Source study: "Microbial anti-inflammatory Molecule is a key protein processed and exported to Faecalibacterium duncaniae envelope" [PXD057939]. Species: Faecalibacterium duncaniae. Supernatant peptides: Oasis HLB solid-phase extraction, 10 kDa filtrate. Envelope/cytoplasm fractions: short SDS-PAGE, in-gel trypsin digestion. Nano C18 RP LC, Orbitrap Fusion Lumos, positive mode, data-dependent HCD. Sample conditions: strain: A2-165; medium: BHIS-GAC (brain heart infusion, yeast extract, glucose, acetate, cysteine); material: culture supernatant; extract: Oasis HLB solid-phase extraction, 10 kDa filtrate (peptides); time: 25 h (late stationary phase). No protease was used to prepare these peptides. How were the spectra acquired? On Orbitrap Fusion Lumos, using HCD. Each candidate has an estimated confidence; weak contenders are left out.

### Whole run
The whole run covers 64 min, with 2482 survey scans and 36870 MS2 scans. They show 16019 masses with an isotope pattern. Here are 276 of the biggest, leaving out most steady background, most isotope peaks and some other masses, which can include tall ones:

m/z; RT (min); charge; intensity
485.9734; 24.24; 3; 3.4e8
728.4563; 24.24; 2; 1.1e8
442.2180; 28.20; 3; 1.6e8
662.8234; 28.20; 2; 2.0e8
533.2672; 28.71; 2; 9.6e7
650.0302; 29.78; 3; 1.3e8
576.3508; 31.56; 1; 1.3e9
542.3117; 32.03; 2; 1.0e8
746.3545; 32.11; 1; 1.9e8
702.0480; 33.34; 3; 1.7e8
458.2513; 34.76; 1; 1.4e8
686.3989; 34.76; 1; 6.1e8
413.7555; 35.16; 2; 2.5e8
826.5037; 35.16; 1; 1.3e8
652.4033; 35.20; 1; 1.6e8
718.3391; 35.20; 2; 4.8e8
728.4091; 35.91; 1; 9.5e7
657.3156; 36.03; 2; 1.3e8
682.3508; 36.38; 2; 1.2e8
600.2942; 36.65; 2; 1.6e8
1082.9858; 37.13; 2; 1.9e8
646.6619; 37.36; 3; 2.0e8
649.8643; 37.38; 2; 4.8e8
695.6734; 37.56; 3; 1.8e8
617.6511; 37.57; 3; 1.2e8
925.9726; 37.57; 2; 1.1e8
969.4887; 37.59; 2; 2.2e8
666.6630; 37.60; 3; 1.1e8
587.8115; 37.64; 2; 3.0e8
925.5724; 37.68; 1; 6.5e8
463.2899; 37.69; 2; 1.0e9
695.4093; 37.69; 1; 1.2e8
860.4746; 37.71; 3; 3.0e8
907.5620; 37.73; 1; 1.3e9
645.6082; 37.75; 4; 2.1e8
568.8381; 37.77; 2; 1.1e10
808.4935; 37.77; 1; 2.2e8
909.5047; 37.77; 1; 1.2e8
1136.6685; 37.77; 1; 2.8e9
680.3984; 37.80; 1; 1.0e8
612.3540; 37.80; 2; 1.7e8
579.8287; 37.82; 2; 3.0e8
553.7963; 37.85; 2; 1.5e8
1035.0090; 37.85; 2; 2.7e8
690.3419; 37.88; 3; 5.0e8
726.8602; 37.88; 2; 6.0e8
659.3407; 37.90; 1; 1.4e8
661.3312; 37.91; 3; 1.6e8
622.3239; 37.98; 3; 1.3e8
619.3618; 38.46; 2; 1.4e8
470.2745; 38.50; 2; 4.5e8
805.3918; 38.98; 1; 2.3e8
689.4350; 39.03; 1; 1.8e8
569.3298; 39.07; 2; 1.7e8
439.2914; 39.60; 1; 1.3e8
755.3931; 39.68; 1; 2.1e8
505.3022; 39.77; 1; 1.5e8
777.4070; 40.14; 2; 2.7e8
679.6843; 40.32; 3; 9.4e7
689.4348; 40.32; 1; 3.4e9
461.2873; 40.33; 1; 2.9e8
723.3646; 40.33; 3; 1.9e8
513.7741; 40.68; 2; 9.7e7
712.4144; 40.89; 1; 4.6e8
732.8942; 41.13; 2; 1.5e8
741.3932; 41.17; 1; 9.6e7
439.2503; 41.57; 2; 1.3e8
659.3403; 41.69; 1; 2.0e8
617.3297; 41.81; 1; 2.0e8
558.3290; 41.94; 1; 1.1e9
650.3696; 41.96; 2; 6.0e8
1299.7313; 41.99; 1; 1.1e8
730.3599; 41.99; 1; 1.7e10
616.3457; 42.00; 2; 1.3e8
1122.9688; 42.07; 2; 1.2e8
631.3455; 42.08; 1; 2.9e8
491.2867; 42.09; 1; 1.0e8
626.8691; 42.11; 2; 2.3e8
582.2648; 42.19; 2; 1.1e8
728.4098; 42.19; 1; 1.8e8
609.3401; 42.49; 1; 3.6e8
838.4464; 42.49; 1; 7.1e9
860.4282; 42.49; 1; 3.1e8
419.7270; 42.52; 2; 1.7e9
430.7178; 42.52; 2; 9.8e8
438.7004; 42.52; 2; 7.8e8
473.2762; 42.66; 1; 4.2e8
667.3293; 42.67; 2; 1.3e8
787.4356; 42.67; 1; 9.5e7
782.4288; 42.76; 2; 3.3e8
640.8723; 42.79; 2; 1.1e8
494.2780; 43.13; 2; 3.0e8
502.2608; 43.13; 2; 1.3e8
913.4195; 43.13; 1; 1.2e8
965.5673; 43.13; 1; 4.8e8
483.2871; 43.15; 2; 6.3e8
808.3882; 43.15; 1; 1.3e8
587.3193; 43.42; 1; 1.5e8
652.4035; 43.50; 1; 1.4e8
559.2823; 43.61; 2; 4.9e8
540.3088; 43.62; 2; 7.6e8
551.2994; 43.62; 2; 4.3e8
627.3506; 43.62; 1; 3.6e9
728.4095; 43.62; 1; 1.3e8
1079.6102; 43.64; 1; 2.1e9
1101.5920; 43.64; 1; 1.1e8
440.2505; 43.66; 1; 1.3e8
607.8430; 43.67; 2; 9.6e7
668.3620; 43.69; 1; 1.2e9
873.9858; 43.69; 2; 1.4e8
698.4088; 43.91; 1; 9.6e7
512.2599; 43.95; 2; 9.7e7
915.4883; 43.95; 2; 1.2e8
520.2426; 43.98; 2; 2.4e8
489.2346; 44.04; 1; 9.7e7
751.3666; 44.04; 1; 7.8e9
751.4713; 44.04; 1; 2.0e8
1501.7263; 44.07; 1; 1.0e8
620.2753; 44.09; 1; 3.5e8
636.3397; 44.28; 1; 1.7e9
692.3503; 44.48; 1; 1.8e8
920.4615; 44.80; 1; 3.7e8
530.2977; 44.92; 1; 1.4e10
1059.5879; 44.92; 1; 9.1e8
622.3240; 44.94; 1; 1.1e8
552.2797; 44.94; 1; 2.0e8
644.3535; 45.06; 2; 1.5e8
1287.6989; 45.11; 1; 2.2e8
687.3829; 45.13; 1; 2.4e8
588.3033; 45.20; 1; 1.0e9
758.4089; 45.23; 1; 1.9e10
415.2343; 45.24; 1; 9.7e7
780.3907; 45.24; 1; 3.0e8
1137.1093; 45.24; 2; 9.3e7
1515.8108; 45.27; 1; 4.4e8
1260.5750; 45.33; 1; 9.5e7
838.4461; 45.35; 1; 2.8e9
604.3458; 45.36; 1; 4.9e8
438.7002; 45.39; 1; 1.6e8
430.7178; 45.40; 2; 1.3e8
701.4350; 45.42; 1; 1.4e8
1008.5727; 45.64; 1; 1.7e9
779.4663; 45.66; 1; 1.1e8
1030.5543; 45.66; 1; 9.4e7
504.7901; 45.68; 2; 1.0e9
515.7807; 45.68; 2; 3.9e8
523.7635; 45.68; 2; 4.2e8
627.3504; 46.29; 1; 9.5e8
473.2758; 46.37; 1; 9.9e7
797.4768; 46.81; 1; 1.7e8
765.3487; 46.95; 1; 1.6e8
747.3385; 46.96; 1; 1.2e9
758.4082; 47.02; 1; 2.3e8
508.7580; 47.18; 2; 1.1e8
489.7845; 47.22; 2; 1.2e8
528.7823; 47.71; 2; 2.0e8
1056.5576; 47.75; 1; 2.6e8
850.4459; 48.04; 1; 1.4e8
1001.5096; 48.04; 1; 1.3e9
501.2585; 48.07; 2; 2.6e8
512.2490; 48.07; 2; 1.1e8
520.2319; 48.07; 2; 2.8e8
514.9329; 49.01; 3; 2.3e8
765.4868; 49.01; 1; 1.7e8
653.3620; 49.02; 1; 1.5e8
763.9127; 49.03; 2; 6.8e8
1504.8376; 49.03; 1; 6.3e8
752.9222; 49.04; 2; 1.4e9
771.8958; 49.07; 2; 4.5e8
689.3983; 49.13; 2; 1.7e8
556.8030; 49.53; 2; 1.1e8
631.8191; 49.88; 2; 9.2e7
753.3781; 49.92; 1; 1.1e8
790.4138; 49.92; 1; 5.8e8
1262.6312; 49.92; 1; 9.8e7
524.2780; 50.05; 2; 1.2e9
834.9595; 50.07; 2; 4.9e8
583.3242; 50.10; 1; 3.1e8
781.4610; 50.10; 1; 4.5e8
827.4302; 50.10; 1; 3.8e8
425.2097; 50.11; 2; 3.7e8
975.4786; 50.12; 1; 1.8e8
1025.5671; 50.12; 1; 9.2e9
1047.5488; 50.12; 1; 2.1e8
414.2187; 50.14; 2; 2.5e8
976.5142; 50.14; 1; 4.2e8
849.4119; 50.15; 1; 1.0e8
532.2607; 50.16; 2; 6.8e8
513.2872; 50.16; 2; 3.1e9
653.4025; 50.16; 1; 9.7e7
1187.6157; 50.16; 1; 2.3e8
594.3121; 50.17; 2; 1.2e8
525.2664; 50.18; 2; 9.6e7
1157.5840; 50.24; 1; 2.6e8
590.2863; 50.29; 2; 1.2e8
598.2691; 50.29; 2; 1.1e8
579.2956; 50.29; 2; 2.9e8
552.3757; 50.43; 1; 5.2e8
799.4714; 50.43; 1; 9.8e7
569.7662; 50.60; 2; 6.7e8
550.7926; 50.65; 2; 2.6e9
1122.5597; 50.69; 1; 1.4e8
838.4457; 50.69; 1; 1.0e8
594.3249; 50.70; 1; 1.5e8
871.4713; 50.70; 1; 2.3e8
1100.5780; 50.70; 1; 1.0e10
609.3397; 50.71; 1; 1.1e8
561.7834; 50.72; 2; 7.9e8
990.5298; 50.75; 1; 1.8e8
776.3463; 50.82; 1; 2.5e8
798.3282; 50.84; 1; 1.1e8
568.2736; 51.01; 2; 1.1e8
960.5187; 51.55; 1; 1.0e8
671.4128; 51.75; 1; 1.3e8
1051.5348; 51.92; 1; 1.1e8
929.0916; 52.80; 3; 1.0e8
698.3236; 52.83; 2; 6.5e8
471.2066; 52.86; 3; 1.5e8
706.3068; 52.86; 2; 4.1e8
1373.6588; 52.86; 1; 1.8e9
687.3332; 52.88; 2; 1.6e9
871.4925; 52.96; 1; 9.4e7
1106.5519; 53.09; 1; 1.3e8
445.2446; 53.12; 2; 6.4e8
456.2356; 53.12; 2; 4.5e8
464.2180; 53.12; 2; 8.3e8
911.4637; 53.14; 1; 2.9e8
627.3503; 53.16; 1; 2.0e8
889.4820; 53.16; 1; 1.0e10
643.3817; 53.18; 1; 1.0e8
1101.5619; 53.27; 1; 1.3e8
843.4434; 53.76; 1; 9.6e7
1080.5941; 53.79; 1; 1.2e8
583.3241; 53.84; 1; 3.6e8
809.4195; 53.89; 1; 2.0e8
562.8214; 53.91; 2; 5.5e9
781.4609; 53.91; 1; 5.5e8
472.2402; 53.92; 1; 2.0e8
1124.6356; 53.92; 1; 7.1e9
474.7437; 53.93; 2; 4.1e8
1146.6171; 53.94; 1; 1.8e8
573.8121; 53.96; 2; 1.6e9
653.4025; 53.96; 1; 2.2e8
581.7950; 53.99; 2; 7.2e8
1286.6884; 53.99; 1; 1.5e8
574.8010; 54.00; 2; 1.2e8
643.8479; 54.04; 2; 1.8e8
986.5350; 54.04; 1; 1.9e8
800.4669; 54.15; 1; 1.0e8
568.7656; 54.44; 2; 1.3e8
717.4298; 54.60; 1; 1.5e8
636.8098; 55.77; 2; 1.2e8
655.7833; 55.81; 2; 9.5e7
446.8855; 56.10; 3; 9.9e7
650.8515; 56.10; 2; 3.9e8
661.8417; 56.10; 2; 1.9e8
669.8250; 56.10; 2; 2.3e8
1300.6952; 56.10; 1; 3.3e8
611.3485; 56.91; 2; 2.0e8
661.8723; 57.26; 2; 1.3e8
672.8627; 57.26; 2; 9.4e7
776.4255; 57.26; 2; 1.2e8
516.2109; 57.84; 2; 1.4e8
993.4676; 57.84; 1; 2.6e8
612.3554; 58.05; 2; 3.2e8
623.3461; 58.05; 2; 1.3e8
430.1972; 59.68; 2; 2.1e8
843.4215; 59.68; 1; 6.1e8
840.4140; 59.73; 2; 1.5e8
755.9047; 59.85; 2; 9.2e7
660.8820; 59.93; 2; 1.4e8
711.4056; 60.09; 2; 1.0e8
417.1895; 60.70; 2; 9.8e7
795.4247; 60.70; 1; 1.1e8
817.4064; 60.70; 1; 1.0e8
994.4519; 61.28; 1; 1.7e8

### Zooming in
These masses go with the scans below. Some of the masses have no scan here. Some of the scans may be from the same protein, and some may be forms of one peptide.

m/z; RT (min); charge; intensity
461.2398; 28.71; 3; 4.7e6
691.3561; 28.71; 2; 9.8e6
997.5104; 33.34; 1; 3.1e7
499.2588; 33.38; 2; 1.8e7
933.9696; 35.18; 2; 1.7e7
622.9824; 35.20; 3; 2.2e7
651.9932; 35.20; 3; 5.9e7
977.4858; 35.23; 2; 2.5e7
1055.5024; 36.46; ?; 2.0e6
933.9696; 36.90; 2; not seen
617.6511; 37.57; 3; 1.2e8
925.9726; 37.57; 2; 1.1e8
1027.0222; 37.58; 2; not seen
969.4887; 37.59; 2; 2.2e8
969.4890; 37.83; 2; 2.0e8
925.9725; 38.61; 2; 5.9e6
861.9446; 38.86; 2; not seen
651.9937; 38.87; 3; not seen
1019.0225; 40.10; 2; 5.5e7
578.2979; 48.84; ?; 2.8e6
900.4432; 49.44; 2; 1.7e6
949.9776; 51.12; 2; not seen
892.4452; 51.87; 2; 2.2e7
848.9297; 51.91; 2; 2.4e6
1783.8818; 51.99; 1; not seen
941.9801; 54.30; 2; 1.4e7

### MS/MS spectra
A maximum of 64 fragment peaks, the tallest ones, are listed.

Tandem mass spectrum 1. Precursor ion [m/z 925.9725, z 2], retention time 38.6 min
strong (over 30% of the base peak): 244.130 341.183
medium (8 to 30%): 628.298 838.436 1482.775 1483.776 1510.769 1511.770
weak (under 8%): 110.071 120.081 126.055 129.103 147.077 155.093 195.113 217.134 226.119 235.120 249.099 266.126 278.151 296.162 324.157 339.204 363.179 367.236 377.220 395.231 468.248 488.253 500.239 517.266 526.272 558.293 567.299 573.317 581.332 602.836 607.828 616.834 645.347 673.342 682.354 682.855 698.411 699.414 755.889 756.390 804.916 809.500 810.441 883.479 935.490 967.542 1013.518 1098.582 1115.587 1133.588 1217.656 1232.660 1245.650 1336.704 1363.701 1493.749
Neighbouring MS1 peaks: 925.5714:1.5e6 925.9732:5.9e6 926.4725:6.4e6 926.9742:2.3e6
Hits:
#1 HQPHQPLPPTVMFPPQ	99%
Source protein: Beta-casein (CSN2, P02666, Bos taurus), a common contaminant
Annotation: imm. H (110.071); imm. F (120.081); y1+ (147.077); int. PP (195.113); y2-H2O+ (226.119); int. PH (235.120); y2+ (244.130); b2-NH3+ (249.099); b2+ (266.126); int. PPT-H2O (278.151); int. PPT (296.162); y3-NH3+ (324.157); int. QPL (339.204); y3+ (341.183); b3+ (363.179); int. PPTV (395.231); b8++ (468.248); y4+ (488.253); b4+ (500.239); int. PPTVM (526.272); b10-H2O++ (558.293); b10++ (567.299); int. PHQPL (573.317); b11-H2O++ (607.828); b11++ (616.834); b5+ (628.298); b12-H2O++ (673.342); b12++ (682.354); b12++ isotope (682.855); b13++ (755.889); b13++ isotope (756.390); a7+ (810.441); b7+ (838.436); b8+ (935.490); y9+ (1013.518); b10-H2O+ (1115.587); b10+ (1133.588); b11+ (1232.660); b12+ (1363.701); a13+ (1482.775); a13+ isotope (1483.776); b13-NH3+ (1493.749); b13+ (1510.769); b13+ isotope (1511.770)

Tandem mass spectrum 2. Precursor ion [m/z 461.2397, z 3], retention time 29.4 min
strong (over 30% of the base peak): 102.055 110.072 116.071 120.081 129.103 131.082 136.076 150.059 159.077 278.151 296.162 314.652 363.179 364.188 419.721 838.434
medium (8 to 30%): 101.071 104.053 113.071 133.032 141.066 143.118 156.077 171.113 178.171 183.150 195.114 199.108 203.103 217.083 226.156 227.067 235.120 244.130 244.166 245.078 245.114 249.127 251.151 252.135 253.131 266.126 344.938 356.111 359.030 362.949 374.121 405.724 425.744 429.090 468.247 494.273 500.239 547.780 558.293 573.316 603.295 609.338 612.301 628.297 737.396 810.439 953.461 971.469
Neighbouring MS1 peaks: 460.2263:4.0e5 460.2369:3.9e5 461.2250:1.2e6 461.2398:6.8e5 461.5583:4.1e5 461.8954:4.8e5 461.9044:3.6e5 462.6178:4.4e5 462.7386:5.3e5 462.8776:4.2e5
Relative to scan 1, the neutral mass is about 469.23 Da lighter. Shared peaks include scan 1's b2+, b3+, b4+, b5+, b7+ and b8++.
Hits:
#1 HQPHQPLPPTVM	99%
Source protein: Beta-casein (CSN2, P02666, Bos taurus), a common contaminant
Annotation: imm. Q (101.071); imm. M (104.053); imm. H (110.072); y1+ (150.059); y2+ (249.127); b2+ (266.126); int. PPT-H2O (278.151); int. PPT (296.162); b5++ (314.652); b3+ (363.179); b7++ (419.721); b8++ (468.247); b4+ (500.239); b10-H2O++ (558.293); int. PHQPL (573.316); b5+ (628.297); a7+ (810.439); b7+ (838.434)

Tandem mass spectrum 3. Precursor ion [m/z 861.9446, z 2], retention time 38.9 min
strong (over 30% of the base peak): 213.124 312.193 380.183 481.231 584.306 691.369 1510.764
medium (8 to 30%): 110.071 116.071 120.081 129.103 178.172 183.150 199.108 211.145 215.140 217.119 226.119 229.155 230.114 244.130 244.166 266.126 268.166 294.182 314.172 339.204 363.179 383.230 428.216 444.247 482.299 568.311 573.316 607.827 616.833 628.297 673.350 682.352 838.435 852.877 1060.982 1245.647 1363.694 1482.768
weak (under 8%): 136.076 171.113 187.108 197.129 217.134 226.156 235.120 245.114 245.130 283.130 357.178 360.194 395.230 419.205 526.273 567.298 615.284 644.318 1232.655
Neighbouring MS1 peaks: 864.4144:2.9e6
Against scan 1, this peptide measures about 128.06 Da lighter. The peaks in common include that scan's b5+, b7+, b10++, b11+, b11++, b12+, b12++ and b13+. Moved by the same mass: that scan's y2+ to 116.071 (y1+ here), y3+ to 213.124 (y2+ here), y4+ to 360.194 (y3+ here).
Hits:
#1 HQPHQPLPPTVMFPP	99%
Source protein: Beta-casein (CSN2, P02666, Bos taurus), a common contaminant
Annotation: imm. H (110.071); y1+ (116.071); imm. F (120.081); y2+ (213.124); b2+ (266.126); int. QPL (339.204); y3+ (360.194); b3+ (363.179); int. PPTV (395.230); int. PPTVM (526.273); b10++ (567.298); int. PHQPL (573.316); b11-H2O++ (607.827); b11++ (616.833); b5+ (628.297); b12++ (682.352); b7+ (838.435); b11+ (1232.655); b12+ (1363.694); a13+ (1482.768); b13+ (1510.764)

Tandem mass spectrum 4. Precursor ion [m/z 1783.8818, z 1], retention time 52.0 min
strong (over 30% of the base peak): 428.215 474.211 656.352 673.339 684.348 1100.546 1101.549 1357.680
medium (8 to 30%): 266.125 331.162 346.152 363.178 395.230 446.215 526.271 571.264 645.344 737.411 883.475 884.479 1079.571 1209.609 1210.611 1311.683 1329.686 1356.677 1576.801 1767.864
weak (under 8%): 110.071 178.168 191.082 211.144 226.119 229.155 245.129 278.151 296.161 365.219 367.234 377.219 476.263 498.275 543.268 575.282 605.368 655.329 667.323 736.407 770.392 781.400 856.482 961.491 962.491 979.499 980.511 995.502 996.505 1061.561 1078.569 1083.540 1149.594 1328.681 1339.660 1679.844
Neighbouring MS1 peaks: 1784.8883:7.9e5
Hits:
#1 [Gln->pyro-Glu]-QPHQPLPPTVMFPPQS	99%
Source protein: Beta-casein (CSN2, P02666, Bos taurus), a common contaminant
Annotation: imm. H (110.071); int. PL (211.144); int. QP (226.119); int. FP (245.129); int. HQ (266.125); int. PPT-H2O (278.151); int. PPT (296.161); y3+ (331.162); b3+ (346.152); int. PHQ (363.178); int. PPTV (395.230); y4+ (428.215); a4+ (446.215); b4+ (474.211); int. HQPL (476.263); int. PPTVM (526.271); a5+ (543.268); b5+ (571.264); y5+ (575.282); int. PLPPTV (605.368); a6+ (656.352); int. PPTVMF (673.339); b6+ (684.348); b7+ (781.400); b9-H2O+ (961.491); b9+ (979.499); b9+ isotope (980.511); b10+ (1078.569); y10+ (1100.546); b11+ (1209.609); a12+ (1328.681); b12-NH3+ (1339.660); b12+ (1356.677)

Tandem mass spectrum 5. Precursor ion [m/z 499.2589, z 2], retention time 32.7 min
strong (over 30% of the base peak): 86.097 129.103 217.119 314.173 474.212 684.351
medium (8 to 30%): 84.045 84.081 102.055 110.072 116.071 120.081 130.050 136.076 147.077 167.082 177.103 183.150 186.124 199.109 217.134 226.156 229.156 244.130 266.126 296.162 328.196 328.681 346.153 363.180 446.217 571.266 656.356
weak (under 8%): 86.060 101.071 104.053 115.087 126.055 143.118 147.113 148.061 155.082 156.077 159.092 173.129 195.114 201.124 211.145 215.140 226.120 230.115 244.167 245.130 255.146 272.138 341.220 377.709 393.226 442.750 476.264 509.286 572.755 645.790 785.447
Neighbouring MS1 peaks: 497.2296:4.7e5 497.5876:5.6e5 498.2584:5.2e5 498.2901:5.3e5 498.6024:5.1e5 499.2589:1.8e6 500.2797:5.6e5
Against scan 4, this peptide measures about 786.37 Da lighter. The peaks in common include that scan's b3+, b4+, b5+ and b6+. Moved by the same mass: that scan's y10+ to 314.173 (y3+ here).
Hits:
#1 [Gln->pyro-Glu]-QPHQPLPPT	99%
Source protein: Beta-casein (CSN2, P02666, Bos taurus), a common contaminant
Annotation: a1+ (84.045); imm. L/I (86.097); imm. Q (101.071); y1-H2O+ (102.055); imm. H (110.072); int. PL-CO (183.150); int. PP (195.114); y2-H2O+ (199.109); int. PL (211.145); y2+ (217.119); int. QP (226.120); int. HQ (266.126); y3-H2O+ (296.162); y3+ (314.173); b3+ (346.153); int. PHQ (363.180); a4+ (446.217); b4+ (474.212); int. HQPL (476.264); b5+ (571.266); a6+ (656.356); b6+ (684.351)

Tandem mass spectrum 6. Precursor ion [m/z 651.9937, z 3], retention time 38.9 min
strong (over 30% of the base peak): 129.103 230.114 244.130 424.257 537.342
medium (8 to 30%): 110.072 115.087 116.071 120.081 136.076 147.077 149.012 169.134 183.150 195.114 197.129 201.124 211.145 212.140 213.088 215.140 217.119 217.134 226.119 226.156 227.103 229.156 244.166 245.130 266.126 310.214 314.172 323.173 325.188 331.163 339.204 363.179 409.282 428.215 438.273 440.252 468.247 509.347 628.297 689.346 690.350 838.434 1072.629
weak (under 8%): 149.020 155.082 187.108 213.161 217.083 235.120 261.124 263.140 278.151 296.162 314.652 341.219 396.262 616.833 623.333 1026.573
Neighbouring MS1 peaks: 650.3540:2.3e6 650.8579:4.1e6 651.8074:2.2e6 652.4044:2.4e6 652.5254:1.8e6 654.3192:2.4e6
Relative to scan 1, the neutral mass is about 103.03 Da heavier. Recurring here: scan 1's b2+, b3+, b5+, b7+, b8++ and b11++.
Hits:
#1 HQPHQPLPPTVM[Oxidation]FPPQS	99%
Source protein: Beta-casein (CSN2, P02666, Bos taurus), a common contaminant
Annotation: imm. H (110.072); imm. F (120.081); y2-NH3+ (217.083); b2+ (266.126); b5++ (314.652); y3+ (331.163); b3+ (363.179); y4+ (428.215); b8++ (468.247); b11++ (616.833); b5+ (628.297); b12++ (690.350); b7+ (838.434)

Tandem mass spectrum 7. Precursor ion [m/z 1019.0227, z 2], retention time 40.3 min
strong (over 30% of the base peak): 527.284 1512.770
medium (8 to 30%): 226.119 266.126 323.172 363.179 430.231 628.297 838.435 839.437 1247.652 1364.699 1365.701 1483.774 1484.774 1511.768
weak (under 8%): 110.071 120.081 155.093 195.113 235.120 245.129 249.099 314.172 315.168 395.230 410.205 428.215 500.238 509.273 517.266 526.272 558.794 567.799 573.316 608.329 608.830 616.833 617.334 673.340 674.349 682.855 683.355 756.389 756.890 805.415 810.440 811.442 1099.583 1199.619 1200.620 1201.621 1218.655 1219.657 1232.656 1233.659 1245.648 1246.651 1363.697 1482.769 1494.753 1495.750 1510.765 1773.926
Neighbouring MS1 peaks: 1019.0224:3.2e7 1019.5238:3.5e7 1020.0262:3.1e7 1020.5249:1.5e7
Against scan 1, this peptide measures about 186.10 Da heavier. Recurring here: scan 1's b3+, b4+, b5+, b7+, b11+, b11++, b12+ and b13+. Moved by the same mass: that scan's y2+ to 430.231 (y4+ here), y3+ to 527.284 (y5+ here), y4+ to 674.349 (y6+ here), y9+ to 1199.619 (y11+ here).
Hits:
#1 HQPHQPLPPTVMFPPQSV	99%
Source protein: Beta-casein (CSN2, P02666, Bos taurus), a common contaminant
Annotation: imm. H (110.071); imm. F (120.081); int. PP (195.113); int. QP (226.119); int. PH (235.120); int. FP (245.129); b2-NH3+ (249.099); b2+ (266.126); y3-H2O+ (315.168); int. PPQ (323.172); b3+ (363.179); int. PPTV (395.230); int. PPQS (410.205); y4+ (430.231); b4+ (500.238); y5-H2O+ (509.273); int. PPTVM (526.272); y5+ (527.284); int. PHQPL (573.316); b11++ (616.833); b5+ (628.297); int. PPTVMF (673.340); y6+ (674.349); a7+ (810.440); b7+ (838.435); y11+ (1199.619); b11+ (1232.656); b12+ (1363.697); a13+ (1482.769); b13+ (1510.765)

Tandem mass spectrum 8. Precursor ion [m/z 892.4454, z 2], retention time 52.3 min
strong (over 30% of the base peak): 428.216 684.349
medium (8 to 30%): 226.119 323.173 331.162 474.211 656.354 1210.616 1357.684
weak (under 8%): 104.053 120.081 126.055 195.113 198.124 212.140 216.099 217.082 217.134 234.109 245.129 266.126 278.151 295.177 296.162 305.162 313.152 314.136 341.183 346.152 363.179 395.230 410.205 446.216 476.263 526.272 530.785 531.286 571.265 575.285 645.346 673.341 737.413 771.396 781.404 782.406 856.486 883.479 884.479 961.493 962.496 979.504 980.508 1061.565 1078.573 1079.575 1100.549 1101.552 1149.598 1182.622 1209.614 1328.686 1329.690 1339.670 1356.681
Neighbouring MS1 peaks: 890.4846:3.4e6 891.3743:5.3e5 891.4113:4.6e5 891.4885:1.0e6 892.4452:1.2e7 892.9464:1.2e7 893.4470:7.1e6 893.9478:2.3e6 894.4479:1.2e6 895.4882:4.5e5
The same neutral mass as scan 4, at another charge and at about the same time. Shared peaks include scan 4's b9+, b10+, b11+, b12+, y3+, y4+, y5+ and y10+.
Hits:
#1 [Gln->pyro-Glu]-QPHQPLPPTVMFPPQS	99%
Source protein: Beta-casein (CSN2, P02666, Bos taurus), a common contaminant
Annotation: imm. M (104.053); imm. F (120.081); int. PP (195.113); int. QP-CO (198.124); y2-H2O+ (216.099); y2-NH3+ (217.082); int. FP-CO (217.134); int. QP (226.119); y2+ (234.109); int. FP (245.129); int. HQ (266.126); int. PPT-H2O (278.151); int. PPT (296.162); y3-H2O+ (313.152); y3-NH3+ (314.136); int. PPQ (323.173); y3+ (331.162); b3+ (346.152); int. PHQ (363.179); int. PPTV (395.230); y4-H2O+ (410.205); y4+ (428.216); a4+ (446.216); b4+ (474.211); int. HQPL (476.263); int. PPTVM (526.272); b10-H2O++ (530.785); b10-H2O++ isotope (531.286); b5+ (571.265); y5+ (575.285); a6+ (656.354); int. PPTVMF (673.341); b6+ (684.349); b7+ (781.404); b9-H2O+ (961.493); b9+ (979.504); b9+ isotope (980.508); b10+ (1078.573); y10+ (1100.549); b11+ (1209.614); a12+ (1328.686); b12+ (1356.681)

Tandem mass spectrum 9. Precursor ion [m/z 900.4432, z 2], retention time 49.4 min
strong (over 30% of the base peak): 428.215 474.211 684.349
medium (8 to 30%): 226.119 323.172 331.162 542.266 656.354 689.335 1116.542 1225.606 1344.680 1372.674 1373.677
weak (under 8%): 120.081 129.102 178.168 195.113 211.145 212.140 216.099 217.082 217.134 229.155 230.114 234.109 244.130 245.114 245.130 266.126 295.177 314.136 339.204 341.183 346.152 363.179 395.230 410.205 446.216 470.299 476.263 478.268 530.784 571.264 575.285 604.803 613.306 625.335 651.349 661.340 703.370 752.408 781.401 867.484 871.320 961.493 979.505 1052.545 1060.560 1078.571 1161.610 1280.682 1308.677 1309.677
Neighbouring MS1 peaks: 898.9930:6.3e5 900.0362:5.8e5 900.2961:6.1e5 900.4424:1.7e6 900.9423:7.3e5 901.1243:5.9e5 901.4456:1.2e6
Against scan 8, the neutral mass is about 16.00 Da heavier. Recurring here: that scan's b6+, b7+, b9+, b10+, y2+, y3+, y4+ and y5+. Shifted by that mass: scan 8's b11+ to 1225.606, b12+ to 1372.674, y10+ to 1116.542.
Hits:
#1 [Gln->pyro-Glu]-QPHQPLPPTVM[Oxidation]FPPQS	99%
Source protein: Beta-casein (CSN2, P02666, Bos taurus), a common contaminant
Annotation: imm. F (120.081); int. PP (195.113); int. PL (211.145); y2-H2O+ (216.099); y2-NH3+ (217.082); int. FP-CO (217.134); int. QP (226.119); y2+ (234.109); int. FP (245.130); int. HQ (266.126); y3-NH3+ (314.136); int. PPQ (323.172); y3+ (331.162); int. QPL (339.204); b3+ (346.152); int. PHQ (363.179); int. PPTV (395.230); y4-H2O+ (410.205); y4+ (428.215); a4+ (446.216); b4+ (474.211); int. HQPL (476.263); b10-H2O++ (530.784); int. PPTVM[Oxidation] (542.266); b5+ (571.264); y5+ (575.285); b11++ (613.306); a6+ (656.354); b6+ (684.349); int. PPTVM[Oxidation]F (689.335); b7+ (781.401); b9-H2O+ (961.493); b9+ (979.505); y10-CH4SO+ (1052.545); b10-H2O+ (1060.560); b10+ (1078.571); y10+ (1116.542); b11-CH4SO+ (1161.610); b11+ (1225.606); y12-H2O+ (1308.677); y12-H2O+ isotope (1309.677); a12+ (1344.680); b12+ (1372.674); b12+ isotope (1373.677)

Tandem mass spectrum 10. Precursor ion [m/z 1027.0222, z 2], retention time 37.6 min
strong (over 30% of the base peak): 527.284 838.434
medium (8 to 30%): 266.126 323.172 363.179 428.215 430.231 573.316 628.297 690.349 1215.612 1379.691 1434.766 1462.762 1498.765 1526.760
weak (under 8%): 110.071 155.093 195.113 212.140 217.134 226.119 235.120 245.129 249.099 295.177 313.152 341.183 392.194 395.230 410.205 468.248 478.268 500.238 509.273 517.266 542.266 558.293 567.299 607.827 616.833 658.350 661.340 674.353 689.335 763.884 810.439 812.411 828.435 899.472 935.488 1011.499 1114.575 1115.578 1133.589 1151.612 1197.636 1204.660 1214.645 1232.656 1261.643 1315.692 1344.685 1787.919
Compared with scan 7, the neutral mass is about 16.00 Da heavier. Shared peaks include that scan's b4+, b5+, b7+, b11+, b11++, y4+, y5+ and y6+. Shifted by that mass: scan 7's b12+ to 1379.691, b13+ to 1526.760, y11+ to 1215.612.
Hits:
#1 HQPHQPLPPTVM[Oxidation]FPPQSV	99%
Source protein: Beta-casein (CSN2, P02666, Bos taurus), a common contaminant
Annotation: imm. H (110.071); int. PP (195.113); int. FP-CO (217.134); int. QP (226.119); int. PH (235.120); int. FP (245.129); b2-NH3+ (249.099); b2+ (266.126); int. PQS (313.152); int. PPQ (323.172); b3+ (363.179); int. PPTV (395.230); int. PPQS (410.205); y4+ (430.231); b4+ (500.238); y5-H2O+ (509.273); y5+ (527.284); int. PPTVM[Oxidation] (542.266); b10-H2O++ (558.293); b10++ (567.299); int. PHQPL (573.316); b11-H2O++ (607.827); b11++ (616.833); b5+ (628.297); y6+ (674.353); int. PPTVM[Oxidation]F (689.335); b12++ (690.349); b13++ (763.884); a7+ (810.439); b14++ (812.411); b7+ (838.434); b8+ (935.488); b10-H2O+ (1115.578); b10+ (1133.589); y11-CH4SO+ (1151.612); a11+ (1204.660); b11-H2O+ (1214.645); y11+ (1215.612); b11+ (1232.656); b12-CH4SO+ (1315.692); b12+ (1379.691); b13-CH4SO+ (1462.762); a13+ (1498.765); b13+ (1526.760); y16+ (1787.919)

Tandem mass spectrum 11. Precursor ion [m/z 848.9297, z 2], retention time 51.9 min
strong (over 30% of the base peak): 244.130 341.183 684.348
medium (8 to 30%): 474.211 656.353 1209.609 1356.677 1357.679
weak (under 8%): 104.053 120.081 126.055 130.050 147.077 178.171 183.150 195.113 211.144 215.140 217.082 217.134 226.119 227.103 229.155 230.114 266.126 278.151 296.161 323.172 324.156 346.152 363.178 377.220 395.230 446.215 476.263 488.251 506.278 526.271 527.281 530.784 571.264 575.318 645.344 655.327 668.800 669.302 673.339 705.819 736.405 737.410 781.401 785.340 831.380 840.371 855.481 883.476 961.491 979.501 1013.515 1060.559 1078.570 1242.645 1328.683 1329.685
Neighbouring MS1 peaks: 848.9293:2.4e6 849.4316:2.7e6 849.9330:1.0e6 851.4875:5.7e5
Relative to scan 4, the neutral mass is about 87.03 Da lighter. The peaks in common include that scan's b4+, b5+, b6+, b7+, b9+, b10+, b11+ and b12+. Shifted by that mass: scan 4's y3+ to 244.130 (y2+ here), y4+ to 341.183 (y3+ here), y5+ to 488.251 (y4+ here), y10+ to 1013.515 (y9+ here).
Hits:
#1 [Gln->pyro-Glu]-QPHQPLPPTVMFPPQ	99%
Source protein: Beta-casein (CSN2, P02666, Bos taurus), a common contaminant
Annotation: imm. M (104.053); imm. F (120.081); y1-NH3+ (130.050); y1+ (147.077); int. PL-CO (183.150); int. PP (195.113); int. PL (211.144); y2-H2O+ (226.119); y2-NH3+ (227.103); y2+ (244.130); int. HQ (266.126); int. PPT-H2O (278.151); int. PPT (296.161); y3-H2O+ (323.172); y3-NH3+ (324.156); y3+ (341.183); b3+ (346.152); int. PHQ (363.178); int. PPTV (395.230); a4+ (446.215); b4+ (474.211); int. HQPL (476.263); y4+ (488.251); int. PPTVM (526.271); b10-H2O++ (530.784); b5+ (571.264); a6+ (656.353); int. PPTVMF (673.339); b6+ (684.348); b7+ (781.401); b9-H2O+ (961.491); b9+ (979.501); y9+ (1013.515); b10-H2O+ (1060.559); b10+ (1078.570); b11+ (1209.609); a12+ (1328.683); a12+ isotope (1329.685); b12+ (1356.677); b12+ isotope (1357.679)

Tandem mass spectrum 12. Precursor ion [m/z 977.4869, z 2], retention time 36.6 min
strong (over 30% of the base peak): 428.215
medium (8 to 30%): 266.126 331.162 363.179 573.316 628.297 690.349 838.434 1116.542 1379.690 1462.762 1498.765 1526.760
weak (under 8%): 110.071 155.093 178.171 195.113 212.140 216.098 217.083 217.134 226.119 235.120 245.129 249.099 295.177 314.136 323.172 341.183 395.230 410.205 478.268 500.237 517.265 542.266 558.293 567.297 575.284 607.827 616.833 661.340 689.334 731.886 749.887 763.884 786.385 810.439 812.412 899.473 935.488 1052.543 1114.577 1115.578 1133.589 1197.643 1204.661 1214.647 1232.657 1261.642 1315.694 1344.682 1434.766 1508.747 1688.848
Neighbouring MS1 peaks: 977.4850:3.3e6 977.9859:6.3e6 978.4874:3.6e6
The same neutral mass as scan 6, in a different charge state, but 2 min earlier. The peaks in common include that scan's b2+, b3+, b5+, b7+, b11++, b12++, y3+ and y4+.
Hits:
#1 HQPHQPLPPTVM[Oxidation]FPPQS	99%
Source protein: Beta-casein (CSN2, P02666, Bos taurus), a common contaminant
Annotation: imm. H (110.071); int. PP (195.113); y2-H2O+ (216.098); y2-NH3+ (217.083); int. FP-CO (217.134); int. QP (226.119); int. PH (235.120); int. FP (245.129); b2-NH3+ (249.099); b2+ (266.126); y3-NH3+ (314.136); int. PPQ (323.172); y3+ (331.162); b3+ (363.179); int. PPTV (395.230); y4-H2O+ (410.205); y4+ (428.215); b4+ (500.237); int. PPTVM[Oxidation] (542.266); b10-H2O++ (558.293); b10++ (567.297); int. PHQPL (573.316); y5+ (575.284); b11-H2O++ (607.827); b11++ (616.833); b5+ (628.297); int. PPTVM[Oxidation]F (689.334); b12++ (690.349); b13++ (763.884); a7+ (810.439); b14++ (812.412); b7+ (838.434); b8+ (935.488); y10-CH4SO+ (1052.543); b10-H2O+ (1115.578); y10+ (1116.542); b10+ (1133.589); a11+ (1204.661); b11-H2O+ (1214.647); b11+ (1232.657); b12-CH4SO+ (1315.694); b12+ (1379.690); b13-CH4SO+ (1462.762); a13+ (1498.765); b13-H2O+ (1508.747); b13+ (1526.760); y15+ (1688.848)

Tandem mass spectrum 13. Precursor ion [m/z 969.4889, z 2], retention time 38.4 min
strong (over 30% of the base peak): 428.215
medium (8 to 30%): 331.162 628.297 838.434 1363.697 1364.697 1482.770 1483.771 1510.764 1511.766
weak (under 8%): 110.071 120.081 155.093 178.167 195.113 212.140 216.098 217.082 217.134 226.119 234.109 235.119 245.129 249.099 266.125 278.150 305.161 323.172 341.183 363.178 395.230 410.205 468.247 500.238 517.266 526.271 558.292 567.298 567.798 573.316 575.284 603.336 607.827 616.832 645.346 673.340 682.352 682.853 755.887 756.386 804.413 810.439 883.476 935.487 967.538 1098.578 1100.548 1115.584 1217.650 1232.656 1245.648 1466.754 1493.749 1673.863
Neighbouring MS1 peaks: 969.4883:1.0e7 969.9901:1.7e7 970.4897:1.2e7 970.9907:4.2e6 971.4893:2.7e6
Against scan 12, this peptide measures about 16.00 Da lighter. The peaks in common include scan 12's b7+, b8+, b10++, b11+, b11++, y3+, y4+ and y5+. Moved by the same mass, divided by the ion's charge: scan 12's b12+ to 1363.697, b12++ to 682.352, b13+ to 1510.764, b13++ to 755.887, b14++ to 804.413.
Hits:
#1 HQPHQPLPPTVMFPPQS	99%
Source protein: Beta-casein (CSN2, P02666, Bos taurus), a common contaminant
Annotation: imm. H (110.071); imm. F (120.081); int. PP (195.113); y2-H2O+ (216.098); y2-NH3+ (217.082); int. FP-CO (217.134); int. QP (226.119); y2+ (234.109); int. PH (235.119); int. FP (245.129); b2-NH3+ (249.099); b2+ (266.125); int. PPQ (323.172); y3+ (331.162); b3+ (363.178); int. PPTV (395.230); y4-H2O+ (410.205); y4+ (428.215); b8++ (468.247); b4+ (500.238); int. PPTVM (526.271); b10-H2O++ (558.292); b10++ (567.298); b10++ isotope (567.798); int. PHQPL (573.316); y5+ (575.284); b11-H2O++ (607.827); b11++ (616.832); b5+ (628.297); b12-H2O++ (673.340); b12++ (682.352); b12++ isotope (682.853); b13++ (755.887); b13++ isotope (756.386); b14++ (804.413); a7+ (810.439); b7+ (838.434); b8+ (935.487); y10+ (1100.548); b10-H2O+ (1115.584); b11+ (1232.656); b12+ (1363.697); b12+ isotope (1364.697); a13+ (1482.770); a13+ isotope (1483.771); b13-NH3+ (1493.749); b13+ (1510.764); b13+ isotope (1511.766)

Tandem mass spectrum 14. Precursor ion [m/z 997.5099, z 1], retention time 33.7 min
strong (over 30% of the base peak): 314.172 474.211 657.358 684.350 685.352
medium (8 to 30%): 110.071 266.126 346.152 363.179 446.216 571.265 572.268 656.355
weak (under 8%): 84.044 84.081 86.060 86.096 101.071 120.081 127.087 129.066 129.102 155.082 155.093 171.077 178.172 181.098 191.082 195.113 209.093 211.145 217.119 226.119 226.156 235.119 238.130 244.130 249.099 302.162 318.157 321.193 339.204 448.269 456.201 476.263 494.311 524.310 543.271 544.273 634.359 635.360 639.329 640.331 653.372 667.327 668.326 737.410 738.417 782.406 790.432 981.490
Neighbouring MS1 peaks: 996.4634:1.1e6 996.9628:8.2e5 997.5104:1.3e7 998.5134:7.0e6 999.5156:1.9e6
Same neutral mass as scan 5, at another charge. The peaks in common include that scan's b3+, b4+, b5+, b6+, y2+ and y3+.
Hits:
#1 [Gln->pyro-Glu]-QPHQPLPPT	99%
Source protein: Beta-casein (CSN2, P02666, Bos taurus), a common contaminant
Annotation: a1+ (84.044); imm. L/I (86.096); imm. Q (101.071); imm. H (110.071); a2+ (181.098); int. PP (195.113); b2+ (209.093); int. PL (211.145); y2+ (217.119); int. QP (226.119); int. PH (235.119); int. HQ-CO (238.130); int. HQ (266.126); y3+ (314.172); a3+ (318.157); int. QPL (339.204); b3+ (346.152); int. PHQ (363.179); a4+ (446.216); b4-H2O+ (456.201); b4+ (474.211); int. HQPL (476.263); y5+ (524.310); a5+ (543.271); b5+ (571.265); y6-H2O+ (634.359); a6+ (656.355); b6-NH3+ (667.327); b6+ (684.350)

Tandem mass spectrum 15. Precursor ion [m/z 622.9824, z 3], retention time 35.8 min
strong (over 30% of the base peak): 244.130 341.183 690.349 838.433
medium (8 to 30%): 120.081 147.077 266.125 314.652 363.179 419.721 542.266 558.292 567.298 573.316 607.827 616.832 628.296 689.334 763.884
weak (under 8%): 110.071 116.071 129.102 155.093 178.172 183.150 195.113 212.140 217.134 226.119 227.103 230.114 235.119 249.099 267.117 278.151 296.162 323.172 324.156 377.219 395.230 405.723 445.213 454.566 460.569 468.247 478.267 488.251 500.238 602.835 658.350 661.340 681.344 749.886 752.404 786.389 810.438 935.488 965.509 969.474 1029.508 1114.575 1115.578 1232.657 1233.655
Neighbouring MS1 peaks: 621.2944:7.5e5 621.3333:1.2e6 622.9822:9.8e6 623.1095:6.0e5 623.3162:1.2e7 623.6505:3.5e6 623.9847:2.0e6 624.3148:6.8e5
Relative to scan 1, this peptide measures about 15.99 Da heavier. Shared peaks include scan 1's b8++, b10++, b11+, b11++, y1+, y2+, y3+ and y4+. Moved by the same mass, divided by the ion's charge: scan 1's b12++ to 690.349, b13++ to 763.884, y9+ to 1029.508.
Hits:
#1 HQPHQPLPPTVM[Oxidation]FPPQ	99%
Source protein: Beta-casein (CSN2, P02666, Bos taurus), a common contaminant
Annotation: imm. H (110.071); imm. F (120.081); y1+ (147.077); int. PP (195.113); y2-H2O+ (226.119); y2-NH3+ (227.103); int. PH (235.119); y2+ (244.130); b2-NH3+ (249.099); b2+ (266.125); int. PPT-H2O (278.151); int. PPT (296.162); b5++ (314.652); y3-H2O+ (323.172); y3-NH3+ (324.156); y3+ (341.183); b3+ (363.179); int. PPTV (395.230); b7++ (419.721); int. PTVM[Oxidation] (445.213); b8++ (468.247); y4+ (488.251); b4+ (500.238); int. PPTVM[Oxidation] (542.266); b10-H2O++ (558.292); b10++ (567.298); int. PHQPL (573.316); b11-H2O++ (607.827); b11++ (616.832); b5+ (628.296); b12-H2O++ (681.344); int. PPTVM[Oxidation]F (689.334); b12++ (690.349); b13++ (763.884); a7+ (810.438); b7+ (838.433); b8+ (935.488); y9-CH4SO+ (965.509); y9+ (1029.508); b10-H2O+ (1115.578); b11+ (1232.657); b11+ isotope (1233.655)

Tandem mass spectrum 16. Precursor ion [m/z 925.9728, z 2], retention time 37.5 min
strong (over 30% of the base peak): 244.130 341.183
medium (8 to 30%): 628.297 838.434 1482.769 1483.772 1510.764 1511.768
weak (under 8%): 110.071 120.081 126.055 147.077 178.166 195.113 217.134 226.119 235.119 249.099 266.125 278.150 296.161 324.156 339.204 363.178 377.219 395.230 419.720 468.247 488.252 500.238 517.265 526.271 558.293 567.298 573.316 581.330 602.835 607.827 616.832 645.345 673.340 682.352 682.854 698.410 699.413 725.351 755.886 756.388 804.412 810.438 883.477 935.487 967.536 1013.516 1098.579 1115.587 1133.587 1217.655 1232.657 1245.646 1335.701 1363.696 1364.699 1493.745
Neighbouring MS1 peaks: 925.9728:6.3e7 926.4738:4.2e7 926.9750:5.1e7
The same precursor as scan 1. The peaks in common include scan 1's b12++, b13+, b13++, y1+, y2+, y3+, y4+ and y9+.
Hits:
#1 HQPHQPLPPTVMFPPQ	99%
Source protein: Beta-casein (CSN2, P02666, Bos taurus), a common contaminant
Annotation: imm. H (110.071); imm. F (120.081); y1+ (147.077); int. PP (195.113); y2-H2O+ (226.119); int. PH (235.119); y2+ (244.130); b2-NH3+ (249.099); b2+ (266.125); int. PPT-H2O (278.150); int. PPT (296.161); y3-NH3+ (324.156); int. QPL (339.204); y3+ (341.183); b3+ (363.178); int. PPTV (395.230); b8++ (468.247); y4+ (488.252); b4+ (500.238); int. PPTVM (526.271); b10-H2O++ (558.293); b10++ (567.298); int. PHQPL (573.316); b11-H2O++ (607.827); b11++ (616.832); b5+ (628.297); int. PPTVMF (673.340); b12++ (682.352); b12++ isotope (682.854); b6+ (725.351); b13++ (755.886); b13++ isotope (756.388); b14++ (804.412); a7+ (810.438); b7+ (838.434); b8+ (935.487); y9+ (1013.516); b10-H2O+ (1115.587); b10+ (1133.587); b11+ (1232.657); a12+ (1335.701); b12+ (1363.696); b12+ isotope (1364.699); a13+ (1482.769); a13+ isotope (1483.772); b13-NH3+ (1493.745); b13+ (1510.764); b13+ isotope (1511.768)

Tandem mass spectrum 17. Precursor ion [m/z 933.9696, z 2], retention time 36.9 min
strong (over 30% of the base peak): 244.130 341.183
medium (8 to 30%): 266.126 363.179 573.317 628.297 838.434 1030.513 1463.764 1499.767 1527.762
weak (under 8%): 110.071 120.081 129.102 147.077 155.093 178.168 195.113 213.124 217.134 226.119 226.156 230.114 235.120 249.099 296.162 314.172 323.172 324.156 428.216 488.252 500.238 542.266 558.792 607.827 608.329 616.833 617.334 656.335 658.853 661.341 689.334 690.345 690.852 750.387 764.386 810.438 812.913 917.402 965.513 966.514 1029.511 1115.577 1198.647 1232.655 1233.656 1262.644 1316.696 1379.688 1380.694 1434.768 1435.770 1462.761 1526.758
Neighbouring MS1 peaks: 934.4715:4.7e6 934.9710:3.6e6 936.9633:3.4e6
Same neutral mass as scan 15, in a different charge state. The peaks in common include that scan's b11+, b11++, b12++, y1+, y2+, y3+, y4+ and y9+.
Hits:
#1 HQPHQPLPPTVM[Oxidation]FPPQ	99%
Source protein: Beta-casein (CSN2, P02666, Bos taurus), a common contaminant
Annotation: imm. H (110.071); imm. F (120.081); y1+ (147.077); int. PP (195.113); y2-H2O+ (226.119); int. PH (235.120); y2+ (244.130); b2-NH3+ (249.099); b2+ (266.126); int. PPT (296.162); y3-H2O+ (323.172); y3-NH3+ (324.156); y3+ (341.183); b3+ (363.179); y4+ (488.252); b4+ (500.238); int. PPTVM[Oxidation] (542.266); int. PHQPL (573.317); b11-H2O++ (607.827); b11-H2O++ isotope (608.329); b11++ (616.833); b11++ isotope (617.334); b5+ (628.297); int. PPTVM[Oxidation]F (689.334); b12++ (690.345); b12++ isotope (690.852); a7+ (810.438); b7+ (838.434); y9-CH4SO+ (965.513); y9-CH4SO+ isotope (966.514); y9+ (1029.511); b10-H2O+ (1115.577); b11+ (1232.655); b12+ (1379.688); b13-CH4SO+ (1462.761); b13+ (1526.758)

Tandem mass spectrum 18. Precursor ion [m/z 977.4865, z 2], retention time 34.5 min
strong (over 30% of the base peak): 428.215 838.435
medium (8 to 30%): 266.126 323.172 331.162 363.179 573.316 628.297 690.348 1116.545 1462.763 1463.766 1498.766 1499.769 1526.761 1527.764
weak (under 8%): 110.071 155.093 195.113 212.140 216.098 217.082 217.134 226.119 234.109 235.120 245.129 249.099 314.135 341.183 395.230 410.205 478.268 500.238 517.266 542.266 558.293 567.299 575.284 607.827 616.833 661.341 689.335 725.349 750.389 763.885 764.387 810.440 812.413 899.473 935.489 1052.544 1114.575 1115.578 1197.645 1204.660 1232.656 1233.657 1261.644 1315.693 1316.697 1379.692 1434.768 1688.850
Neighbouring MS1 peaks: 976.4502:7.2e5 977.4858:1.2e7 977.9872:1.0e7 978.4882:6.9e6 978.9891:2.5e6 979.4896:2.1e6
Same precursor as scan 12, but 2 min earlier. Recurring here: scan 12's b13+, b13++, b14++, y3+, y4+, y5+, y10+ and y15+.
Hits:
#1 HQPHQPLPPTVM[Oxidation]FPPQS	99%
Source protein: Beta-casein (CSN2, P02666, Bos taurus), a common contaminant
Annotation: imm. H (110.071); int. PP (195.113); y2-H2O+ (216.098); y2-NH3+ (217.082); int. FP-CO (217.134); int. QP (226.119); y2+ (234.109); int. PH (235.120); int. FP (245.129); b2-NH3+ (249.099); b2+ (266.126); y3-NH3+ (314.135); int. PPQ (323.172); y3+ (331.162); b3+ (363.179); int. PPTV (395.230); y4-H2O+ (410.205); y4+ (428.215); b4+ (500.238); int. PPTVM[Oxidation] (542.266); b10-H2O++ (558.293); b10++ (567.299); int. PHQPL (573.316); y5+ (575.284); b11-H2O++ (607.827); b11++ (616.833); b5+ (628.297); int. PPTVM[Oxidation]F (689.335); b12++ (690.348); b6+ (725.349); b13++ (763.885); b13++ isotope (764.387); a7+ (810.440); b14++ (812.413); b7+ (838.435); b8+ (935.489); y10-CH4SO+ (1052.544); b10-H2O+ (1115.578); y10+ (1116.545); a11+ (1204.660); b11+ (1232.656); b11+ isotope (1233.657); b12-CH4SO+ (1315.693); b12-CH4SO+ isotope (1316.697); b12+ (1379.692); b13-CH4SO+ (1462.763); b13-CH4SO+ isotope (1463.766); a13+ (1498.766); a13+ isotope (1499.769); b13+ (1526.761); b13+ isotope (1527.764); y15+ (1688.850)

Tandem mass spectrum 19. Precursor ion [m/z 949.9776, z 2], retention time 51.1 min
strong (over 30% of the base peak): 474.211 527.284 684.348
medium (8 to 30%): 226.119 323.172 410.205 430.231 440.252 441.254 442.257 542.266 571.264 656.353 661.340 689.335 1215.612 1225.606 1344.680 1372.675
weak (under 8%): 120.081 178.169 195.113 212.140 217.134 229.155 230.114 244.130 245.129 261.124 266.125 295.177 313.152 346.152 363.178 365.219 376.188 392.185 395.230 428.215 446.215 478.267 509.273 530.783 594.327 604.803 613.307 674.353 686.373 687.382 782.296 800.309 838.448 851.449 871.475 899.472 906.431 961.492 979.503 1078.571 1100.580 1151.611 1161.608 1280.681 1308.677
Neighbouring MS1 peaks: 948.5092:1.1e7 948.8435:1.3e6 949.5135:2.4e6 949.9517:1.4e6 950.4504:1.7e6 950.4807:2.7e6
Compared with scan 9, this peptide measures about 99.07 Da heavier. Recurring here: scan 9's b4+, b5+, b6+, b9+, b10+, b11+, b11++ and b12+. Shifted by that mass: that scan's y3+ to 430.231 (y4+ here), y4+ to 527.284 (y5+ here), y5+ to 674.353 (y6+ here), y10+ to 1215.612 (y11+ here).
Hits:
#1 [Gln->pyro-Glu]-QPHQPLPPTVM[Oxidation]FPPQSV	99%
Source protein: Beta-casein (CSN2, P02666, Bos taurus), a common contaminant
Annotation: imm. F (120.081); int. PP (195.113); int. FP-CO (217.134); int. QP (226.119); int. FP (245.129); int. HQ (266.125); int. PQS (313.152); int. PPQ (323.172); b3+ (346.152); int. PHQ (363.178); int. PPTV (395.230); int. PPQS (410.205); y4+ (430.231); a4+ (446.215); b4+ (474.211); y5-H2O+ (509.273); y5+ (527.284); b10-H2O++ (530.783); int. PPTVM[Oxidation] (542.266); b5+ (571.264); b11++ (613.307); a6+ (656.353); y6+ (674.353); b6+ (684.348); int. PPTVM[Oxidation]F (689.335); b9-H2O+ (961.492); b9+ (979.503); b10+ (1078.571); y11-CH4SO+ (1151.611); b11-CH4SO+ (1161.608); y11+ (1215.612); b11+ (1225.606); b12-CH4SO+ (1308.677); a12+ (1344.680); b12+ (1372.675)

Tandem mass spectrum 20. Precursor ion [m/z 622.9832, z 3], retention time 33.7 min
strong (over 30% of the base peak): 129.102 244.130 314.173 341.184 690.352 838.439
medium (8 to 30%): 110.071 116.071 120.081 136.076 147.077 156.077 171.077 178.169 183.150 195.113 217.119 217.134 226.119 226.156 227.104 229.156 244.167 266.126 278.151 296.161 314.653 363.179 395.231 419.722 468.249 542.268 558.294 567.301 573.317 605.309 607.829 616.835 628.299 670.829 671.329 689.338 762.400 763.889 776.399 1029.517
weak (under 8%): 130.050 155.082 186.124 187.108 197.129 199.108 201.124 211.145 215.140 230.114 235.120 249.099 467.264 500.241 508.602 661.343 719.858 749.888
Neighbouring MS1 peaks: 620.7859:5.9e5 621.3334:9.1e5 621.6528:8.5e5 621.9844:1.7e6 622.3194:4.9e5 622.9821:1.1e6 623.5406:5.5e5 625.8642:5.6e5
The same precursor as scan 15, but 2 min earlier. Shared peaks include that scan's b10++, b11++, b12++, b13++, y1+, y2+, y3+ and y9+.
Hits:
#1 HQPHQPLPPTVM[Oxidation]FPPQ	99%
Source protein: Beta-casein (CSN2, P02666, Bos taurus), a common contaminant
Annotation: imm. H (110.071); imm. F (120.081); y1-NH3+ (130.050); y1+ (147.077); int. PL-CO (183.150); int. PP (195.113); int. PT (199.108); int. TV (201.124); int. PL (211.145); y2-H2O+ (226.119); y2-NH3+ (227.104); int. PH (235.120); y2+ (244.130); b2-NH3+ (249.099); b2+ (266.126); int. PPT-H2O (278.151); int. PPT (296.161); b5++ (314.653); y3+ (341.184); b3+ (363.179); int. PPTV (395.231); b7++ (419.722); b8++ (468.249); b4+ (500.241); int. PPTVM[Oxidation] (542.268); b10-H2O++ (558.294); b10++ (567.301); int. PHQPL (573.317); b11-H2O++ (607.829); b11++ (616.835); b5+ (628.299); int. PPTVM[Oxidation]F (689.338); b12++ (690.352); b13++ (763.889); b7+ (838.439); y9+ (1029.517)

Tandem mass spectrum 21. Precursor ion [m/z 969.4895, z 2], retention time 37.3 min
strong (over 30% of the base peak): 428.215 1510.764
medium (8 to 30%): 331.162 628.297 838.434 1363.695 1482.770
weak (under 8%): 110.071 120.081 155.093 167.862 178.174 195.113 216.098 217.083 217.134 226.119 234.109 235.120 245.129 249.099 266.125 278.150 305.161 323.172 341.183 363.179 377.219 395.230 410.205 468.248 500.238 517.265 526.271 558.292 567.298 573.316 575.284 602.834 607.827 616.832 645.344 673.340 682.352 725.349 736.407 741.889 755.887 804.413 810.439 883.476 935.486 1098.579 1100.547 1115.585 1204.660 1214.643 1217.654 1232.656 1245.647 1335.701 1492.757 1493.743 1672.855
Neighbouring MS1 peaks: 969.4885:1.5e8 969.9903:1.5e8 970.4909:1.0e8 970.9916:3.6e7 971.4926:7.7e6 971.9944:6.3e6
Same precursor as scan 13. Shared peaks include scan 13's b13+, b13++, b14++, y2+, y3+, y4+, y5+ and y10+.
Hits:
#1 HQPHQPLPPTVMFPPQS	99%
Source protein: Beta-casein (CSN2, P02666, Bos taurus), a common contaminant
Annotation: imm. H (110.071); imm. F (120.081); int. PP (195.113); y2-H2O+ (216.098); y2-NH3+ (217.083); int. FP-CO (217.134); int. QP (226.119); y2+ (234.109); int. PH (235.120); int. FP (245.129); b2-NH3+ (249.099); b2+ (266.125); int. PPQ (323.172); y3+ (331.162); b3+ (363.179); int. PPTV (395.230); y4-H2O+ (410.205); y4+ (428.215); b8++ (468.248); b4+ (500.238); int. PPTVM (526.271); b10-H2O++ (558.292); b10++ (567.298); int. PHQPL (573.316); y5+ (575.284); b11-H2O++ (607.827); b11++ (616.832); b5+ (628.297); b12-H2O++ (673.340); b12++ (682.352); b6+ (725.349); b13++ (755.887); b14++ (804.413); a7+ (810.439); b7+ (838.434); b8+ (935.486); y10+ (1100.547); b10-H2O+ (1115.585); a11+ (1204.660); b11-H2O+ (1214.643); b11+ (1232.656); a12+ (1335.701); b12+ (1363.695); a13+ (1482.770); b13-H2O+ (1492.757); b13-NH3+ (1493.743); b13+ (1510.764); y15+ (1672.855)

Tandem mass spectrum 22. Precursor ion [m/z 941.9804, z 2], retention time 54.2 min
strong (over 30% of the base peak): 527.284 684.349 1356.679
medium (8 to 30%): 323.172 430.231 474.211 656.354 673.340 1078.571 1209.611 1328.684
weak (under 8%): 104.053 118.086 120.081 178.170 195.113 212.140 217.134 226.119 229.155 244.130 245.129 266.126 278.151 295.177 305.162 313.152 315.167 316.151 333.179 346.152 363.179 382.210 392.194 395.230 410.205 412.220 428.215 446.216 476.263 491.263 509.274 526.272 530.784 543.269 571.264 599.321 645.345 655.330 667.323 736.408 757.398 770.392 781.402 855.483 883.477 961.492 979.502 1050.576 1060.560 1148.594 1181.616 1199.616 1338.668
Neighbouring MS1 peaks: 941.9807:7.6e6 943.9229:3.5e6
Against scan 19, this peptide measures about 15.99 Da lighter. The peaks in common include scan 19's b3+, b4+, b5+, b6+, b9+, b10+, y4+ and y5+. Moved by the same mass: that scan's b11+ to 1209.611, b12+ to 1356.679, y11+ to 1199.616.
Hits:
#1 [Gln->pyro-Glu]-QPHQPLPPTVMFPPQSV	99%
Source protein: Beta-casein (CSN2, P02666, Bos taurus), a common contaminant
Annotation: imm. M (104.053); y1+ (118.086); imm. F (120.081); int. PP (195.113); int. FP-CO (217.134); int. QP (226.119); int. FP (245.129); int. HQ (266.126); int. PQS (313.152); y3-H2O+ (315.167); y3-NH3+ (316.151); int. PPQ (323.172); y3+ (333.179); b3+ (346.152); int. PHQ (363.179); int. PPTV (395.230); int. PPQS (410.205); y4-H2O+ (412.220); y4+ (430.231); a4+ (446.216); b4+ (474.211); int. HQPL (476.263); y5-H2O+ (509.274); int. PPTVM (526.272); y5+ (527.284); b10-H2O++ (530.784); a5+ (543.269); b5+ (571.264); a6+ (656.354); b6-NH3+ (667.323); int. PPTVMF (673.340); b6+ (684.349); b7+ (781.402); b9-H2O+ (961.492); b9+ (979.502); a10+ (1050.576); b10-H2O+ (1060.560); b10+ (1078.571); y11-H2O+ (1181.616); y11+ (1199.616); b11+ (1209.611); a12+ (1328.684); b12-H2O+ (1338.668); b12+ (1356.679)

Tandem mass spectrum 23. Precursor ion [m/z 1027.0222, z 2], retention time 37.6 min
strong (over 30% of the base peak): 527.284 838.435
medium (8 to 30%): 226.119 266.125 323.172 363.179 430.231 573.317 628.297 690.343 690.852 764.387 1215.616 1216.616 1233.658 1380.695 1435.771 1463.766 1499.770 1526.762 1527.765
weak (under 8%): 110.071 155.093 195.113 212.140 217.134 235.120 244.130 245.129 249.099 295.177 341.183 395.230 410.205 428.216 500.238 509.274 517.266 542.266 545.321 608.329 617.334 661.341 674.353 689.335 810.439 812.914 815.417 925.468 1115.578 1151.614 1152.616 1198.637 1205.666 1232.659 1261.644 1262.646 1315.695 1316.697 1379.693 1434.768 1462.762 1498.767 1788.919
The same precursor as scan 10 and at about the same time. The peaks in common include scan 10's b11+, b12+, b12++, b13+, y4+, y5+, y6+ and y11+.
Hits:
#1 HQPHQPLPPTVM[Oxidation]FPPQSV	99%
Source protein: Beta-casein (CSN2, P02666, Bos taurus), a common contaminant
Annotation: imm. H (110.071); int. PP (195.113); int. FP-CO (217.134); int. QP (226.119); int. PH (235.120); int. FP (245.129); b2-NH3+ (249.099); b2+ (266.125); int. PPQ (323.172); b3+ (363.179); int. PPTV (395.230); int. PPQS (410.205); y4+ (430.231); b4+ (500.238); y5-H2O+ (509.274); y5+ (527.284); int. PPTVM[Oxidation] (542.266); int. PHQPL (573.317); b5+ (628.297); y6+ (674.353); int. PPTVM[Oxidation]F (689.335); b12++ (690.343); a7+ (810.439); b7+ (838.435); b10-H2O+ (1115.578); y11-CH4SO+ (1151.614); y11-CH4SO+ isotope (1152.616); y11+ (1215.616); y11+ isotope (1216.616); b11+ (1232.659); b12-CH4SO+ (1315.695); b12+ (1379.693); b13-CH4SO+ (1462.762); a13+ (1498.767); b13+ (1526.762)

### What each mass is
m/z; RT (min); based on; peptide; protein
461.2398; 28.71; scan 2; HQPHQPLPPTVM; CSN2 of Bos taurus, a contaminant
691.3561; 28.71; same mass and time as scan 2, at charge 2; HQPHQPLPPTVM; CSN2 of Bos taurus, a contaminant
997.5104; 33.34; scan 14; [Gln->pyro-Glu]-QPHQPLPPT; CSN2 of Bos taurus, a contaminant
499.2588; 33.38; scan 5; [Gln->pyro-Glu]-QPHQPLPPT; CSN2 of Bos taurus, a contaminant
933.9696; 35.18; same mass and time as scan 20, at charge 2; HQPHQPLPPTVM[Oxidation]FPPQ; CSN2 of Bos taurus, a contaminant
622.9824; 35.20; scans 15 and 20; HQPHQPLPPTVM[Oxidation]FPPQ; CSN2 of Bos taurus, a contaminant
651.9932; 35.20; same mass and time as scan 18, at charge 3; HQPHQPLPPTVM[Oxidation]FPPQS; CSN2 of Bos taurus, a contaminant
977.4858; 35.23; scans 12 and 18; HQPHQPLPPTVM[Oxidation]FPPQS; CSN2 of Bos taurus, a contaminant
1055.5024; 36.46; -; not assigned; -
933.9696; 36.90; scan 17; HQPHQPLPPTVM[Oxidation]FPPQ; CSN2 of Bos taurus, a contaminant
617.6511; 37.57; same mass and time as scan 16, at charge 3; HQPHQPLPPTVMFPPQ; CSN2 of Bos taurus, a contaminant
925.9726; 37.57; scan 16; HQPHQPLPPTVMFPPQ; CSN2 of Bos taurus, a contaminant
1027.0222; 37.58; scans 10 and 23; HQPHQPLPPTVM[Oxidation]FPPQSV; CSN2 of Bos taurus, a contaminant
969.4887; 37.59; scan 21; HQPHQPLPPTVMFPPQS; CSN2 of Bos taurus, a contaminant
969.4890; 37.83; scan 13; HQPHQPLPPTVMFPPQS; CSN2 of Bos taurus, a contaminant
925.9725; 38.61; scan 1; HQPHQPLPPTVMFPPQ; CSN2 of Bos taurus, a contaminant
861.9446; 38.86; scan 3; HQPHQPLPPTVMFPP; CSN2 of Bos taurus, a contaminant
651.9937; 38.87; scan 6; HQPHQPLPPTVM[Oxidation]FPPQS; CSN2 of Bos taurus, a contaminant
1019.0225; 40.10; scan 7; HQPHQPLPPTVMFPPQSV; CSN2 of Bos taurus, a contaminant
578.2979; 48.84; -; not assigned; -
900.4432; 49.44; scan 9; [Gln->pyro-Glu]-QPHQPLPPTVM[Oxidation]FPPQS; CSN2 of Bos taurus, a contaminant
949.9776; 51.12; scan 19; [Gln->pyro-Glu]-QPHQPLPPTVM[Oxidation]FPPQSV; CSN2 of Bos taurus, a contaminant
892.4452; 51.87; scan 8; [Gln->pyro-Glu]-QPHQPLPPTVMFPPQS; CSN2 of Bos taurus, a contaminant
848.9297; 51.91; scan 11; [Gln->pyro-Glu]-QPHQPLPPTVMFPPQ; CSN2 of Bos taurus, a contaminant
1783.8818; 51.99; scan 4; [Gln->pyro-Glu]-QPHQPLPPTVMFPPQS; CSN2 of Bos taurus, a contaminant
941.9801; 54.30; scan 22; [Gln->pyro-Glu]-QPHQPLPPTVMFPPQSV; CSN2 of Bos taurus, a contaminant

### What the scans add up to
- Scans 1, 2, 3, 4, 5, 6, 7, 8, 9, 10, 11, 12, 13, 14, 15, 16, 17, 18, 19, 20, 21, 22 and 23: 9 peptides of Beta-casein (CSN2, P02666, Bos taurus), a common contaminant. These scans cover residues 160-177 of its 224 residues.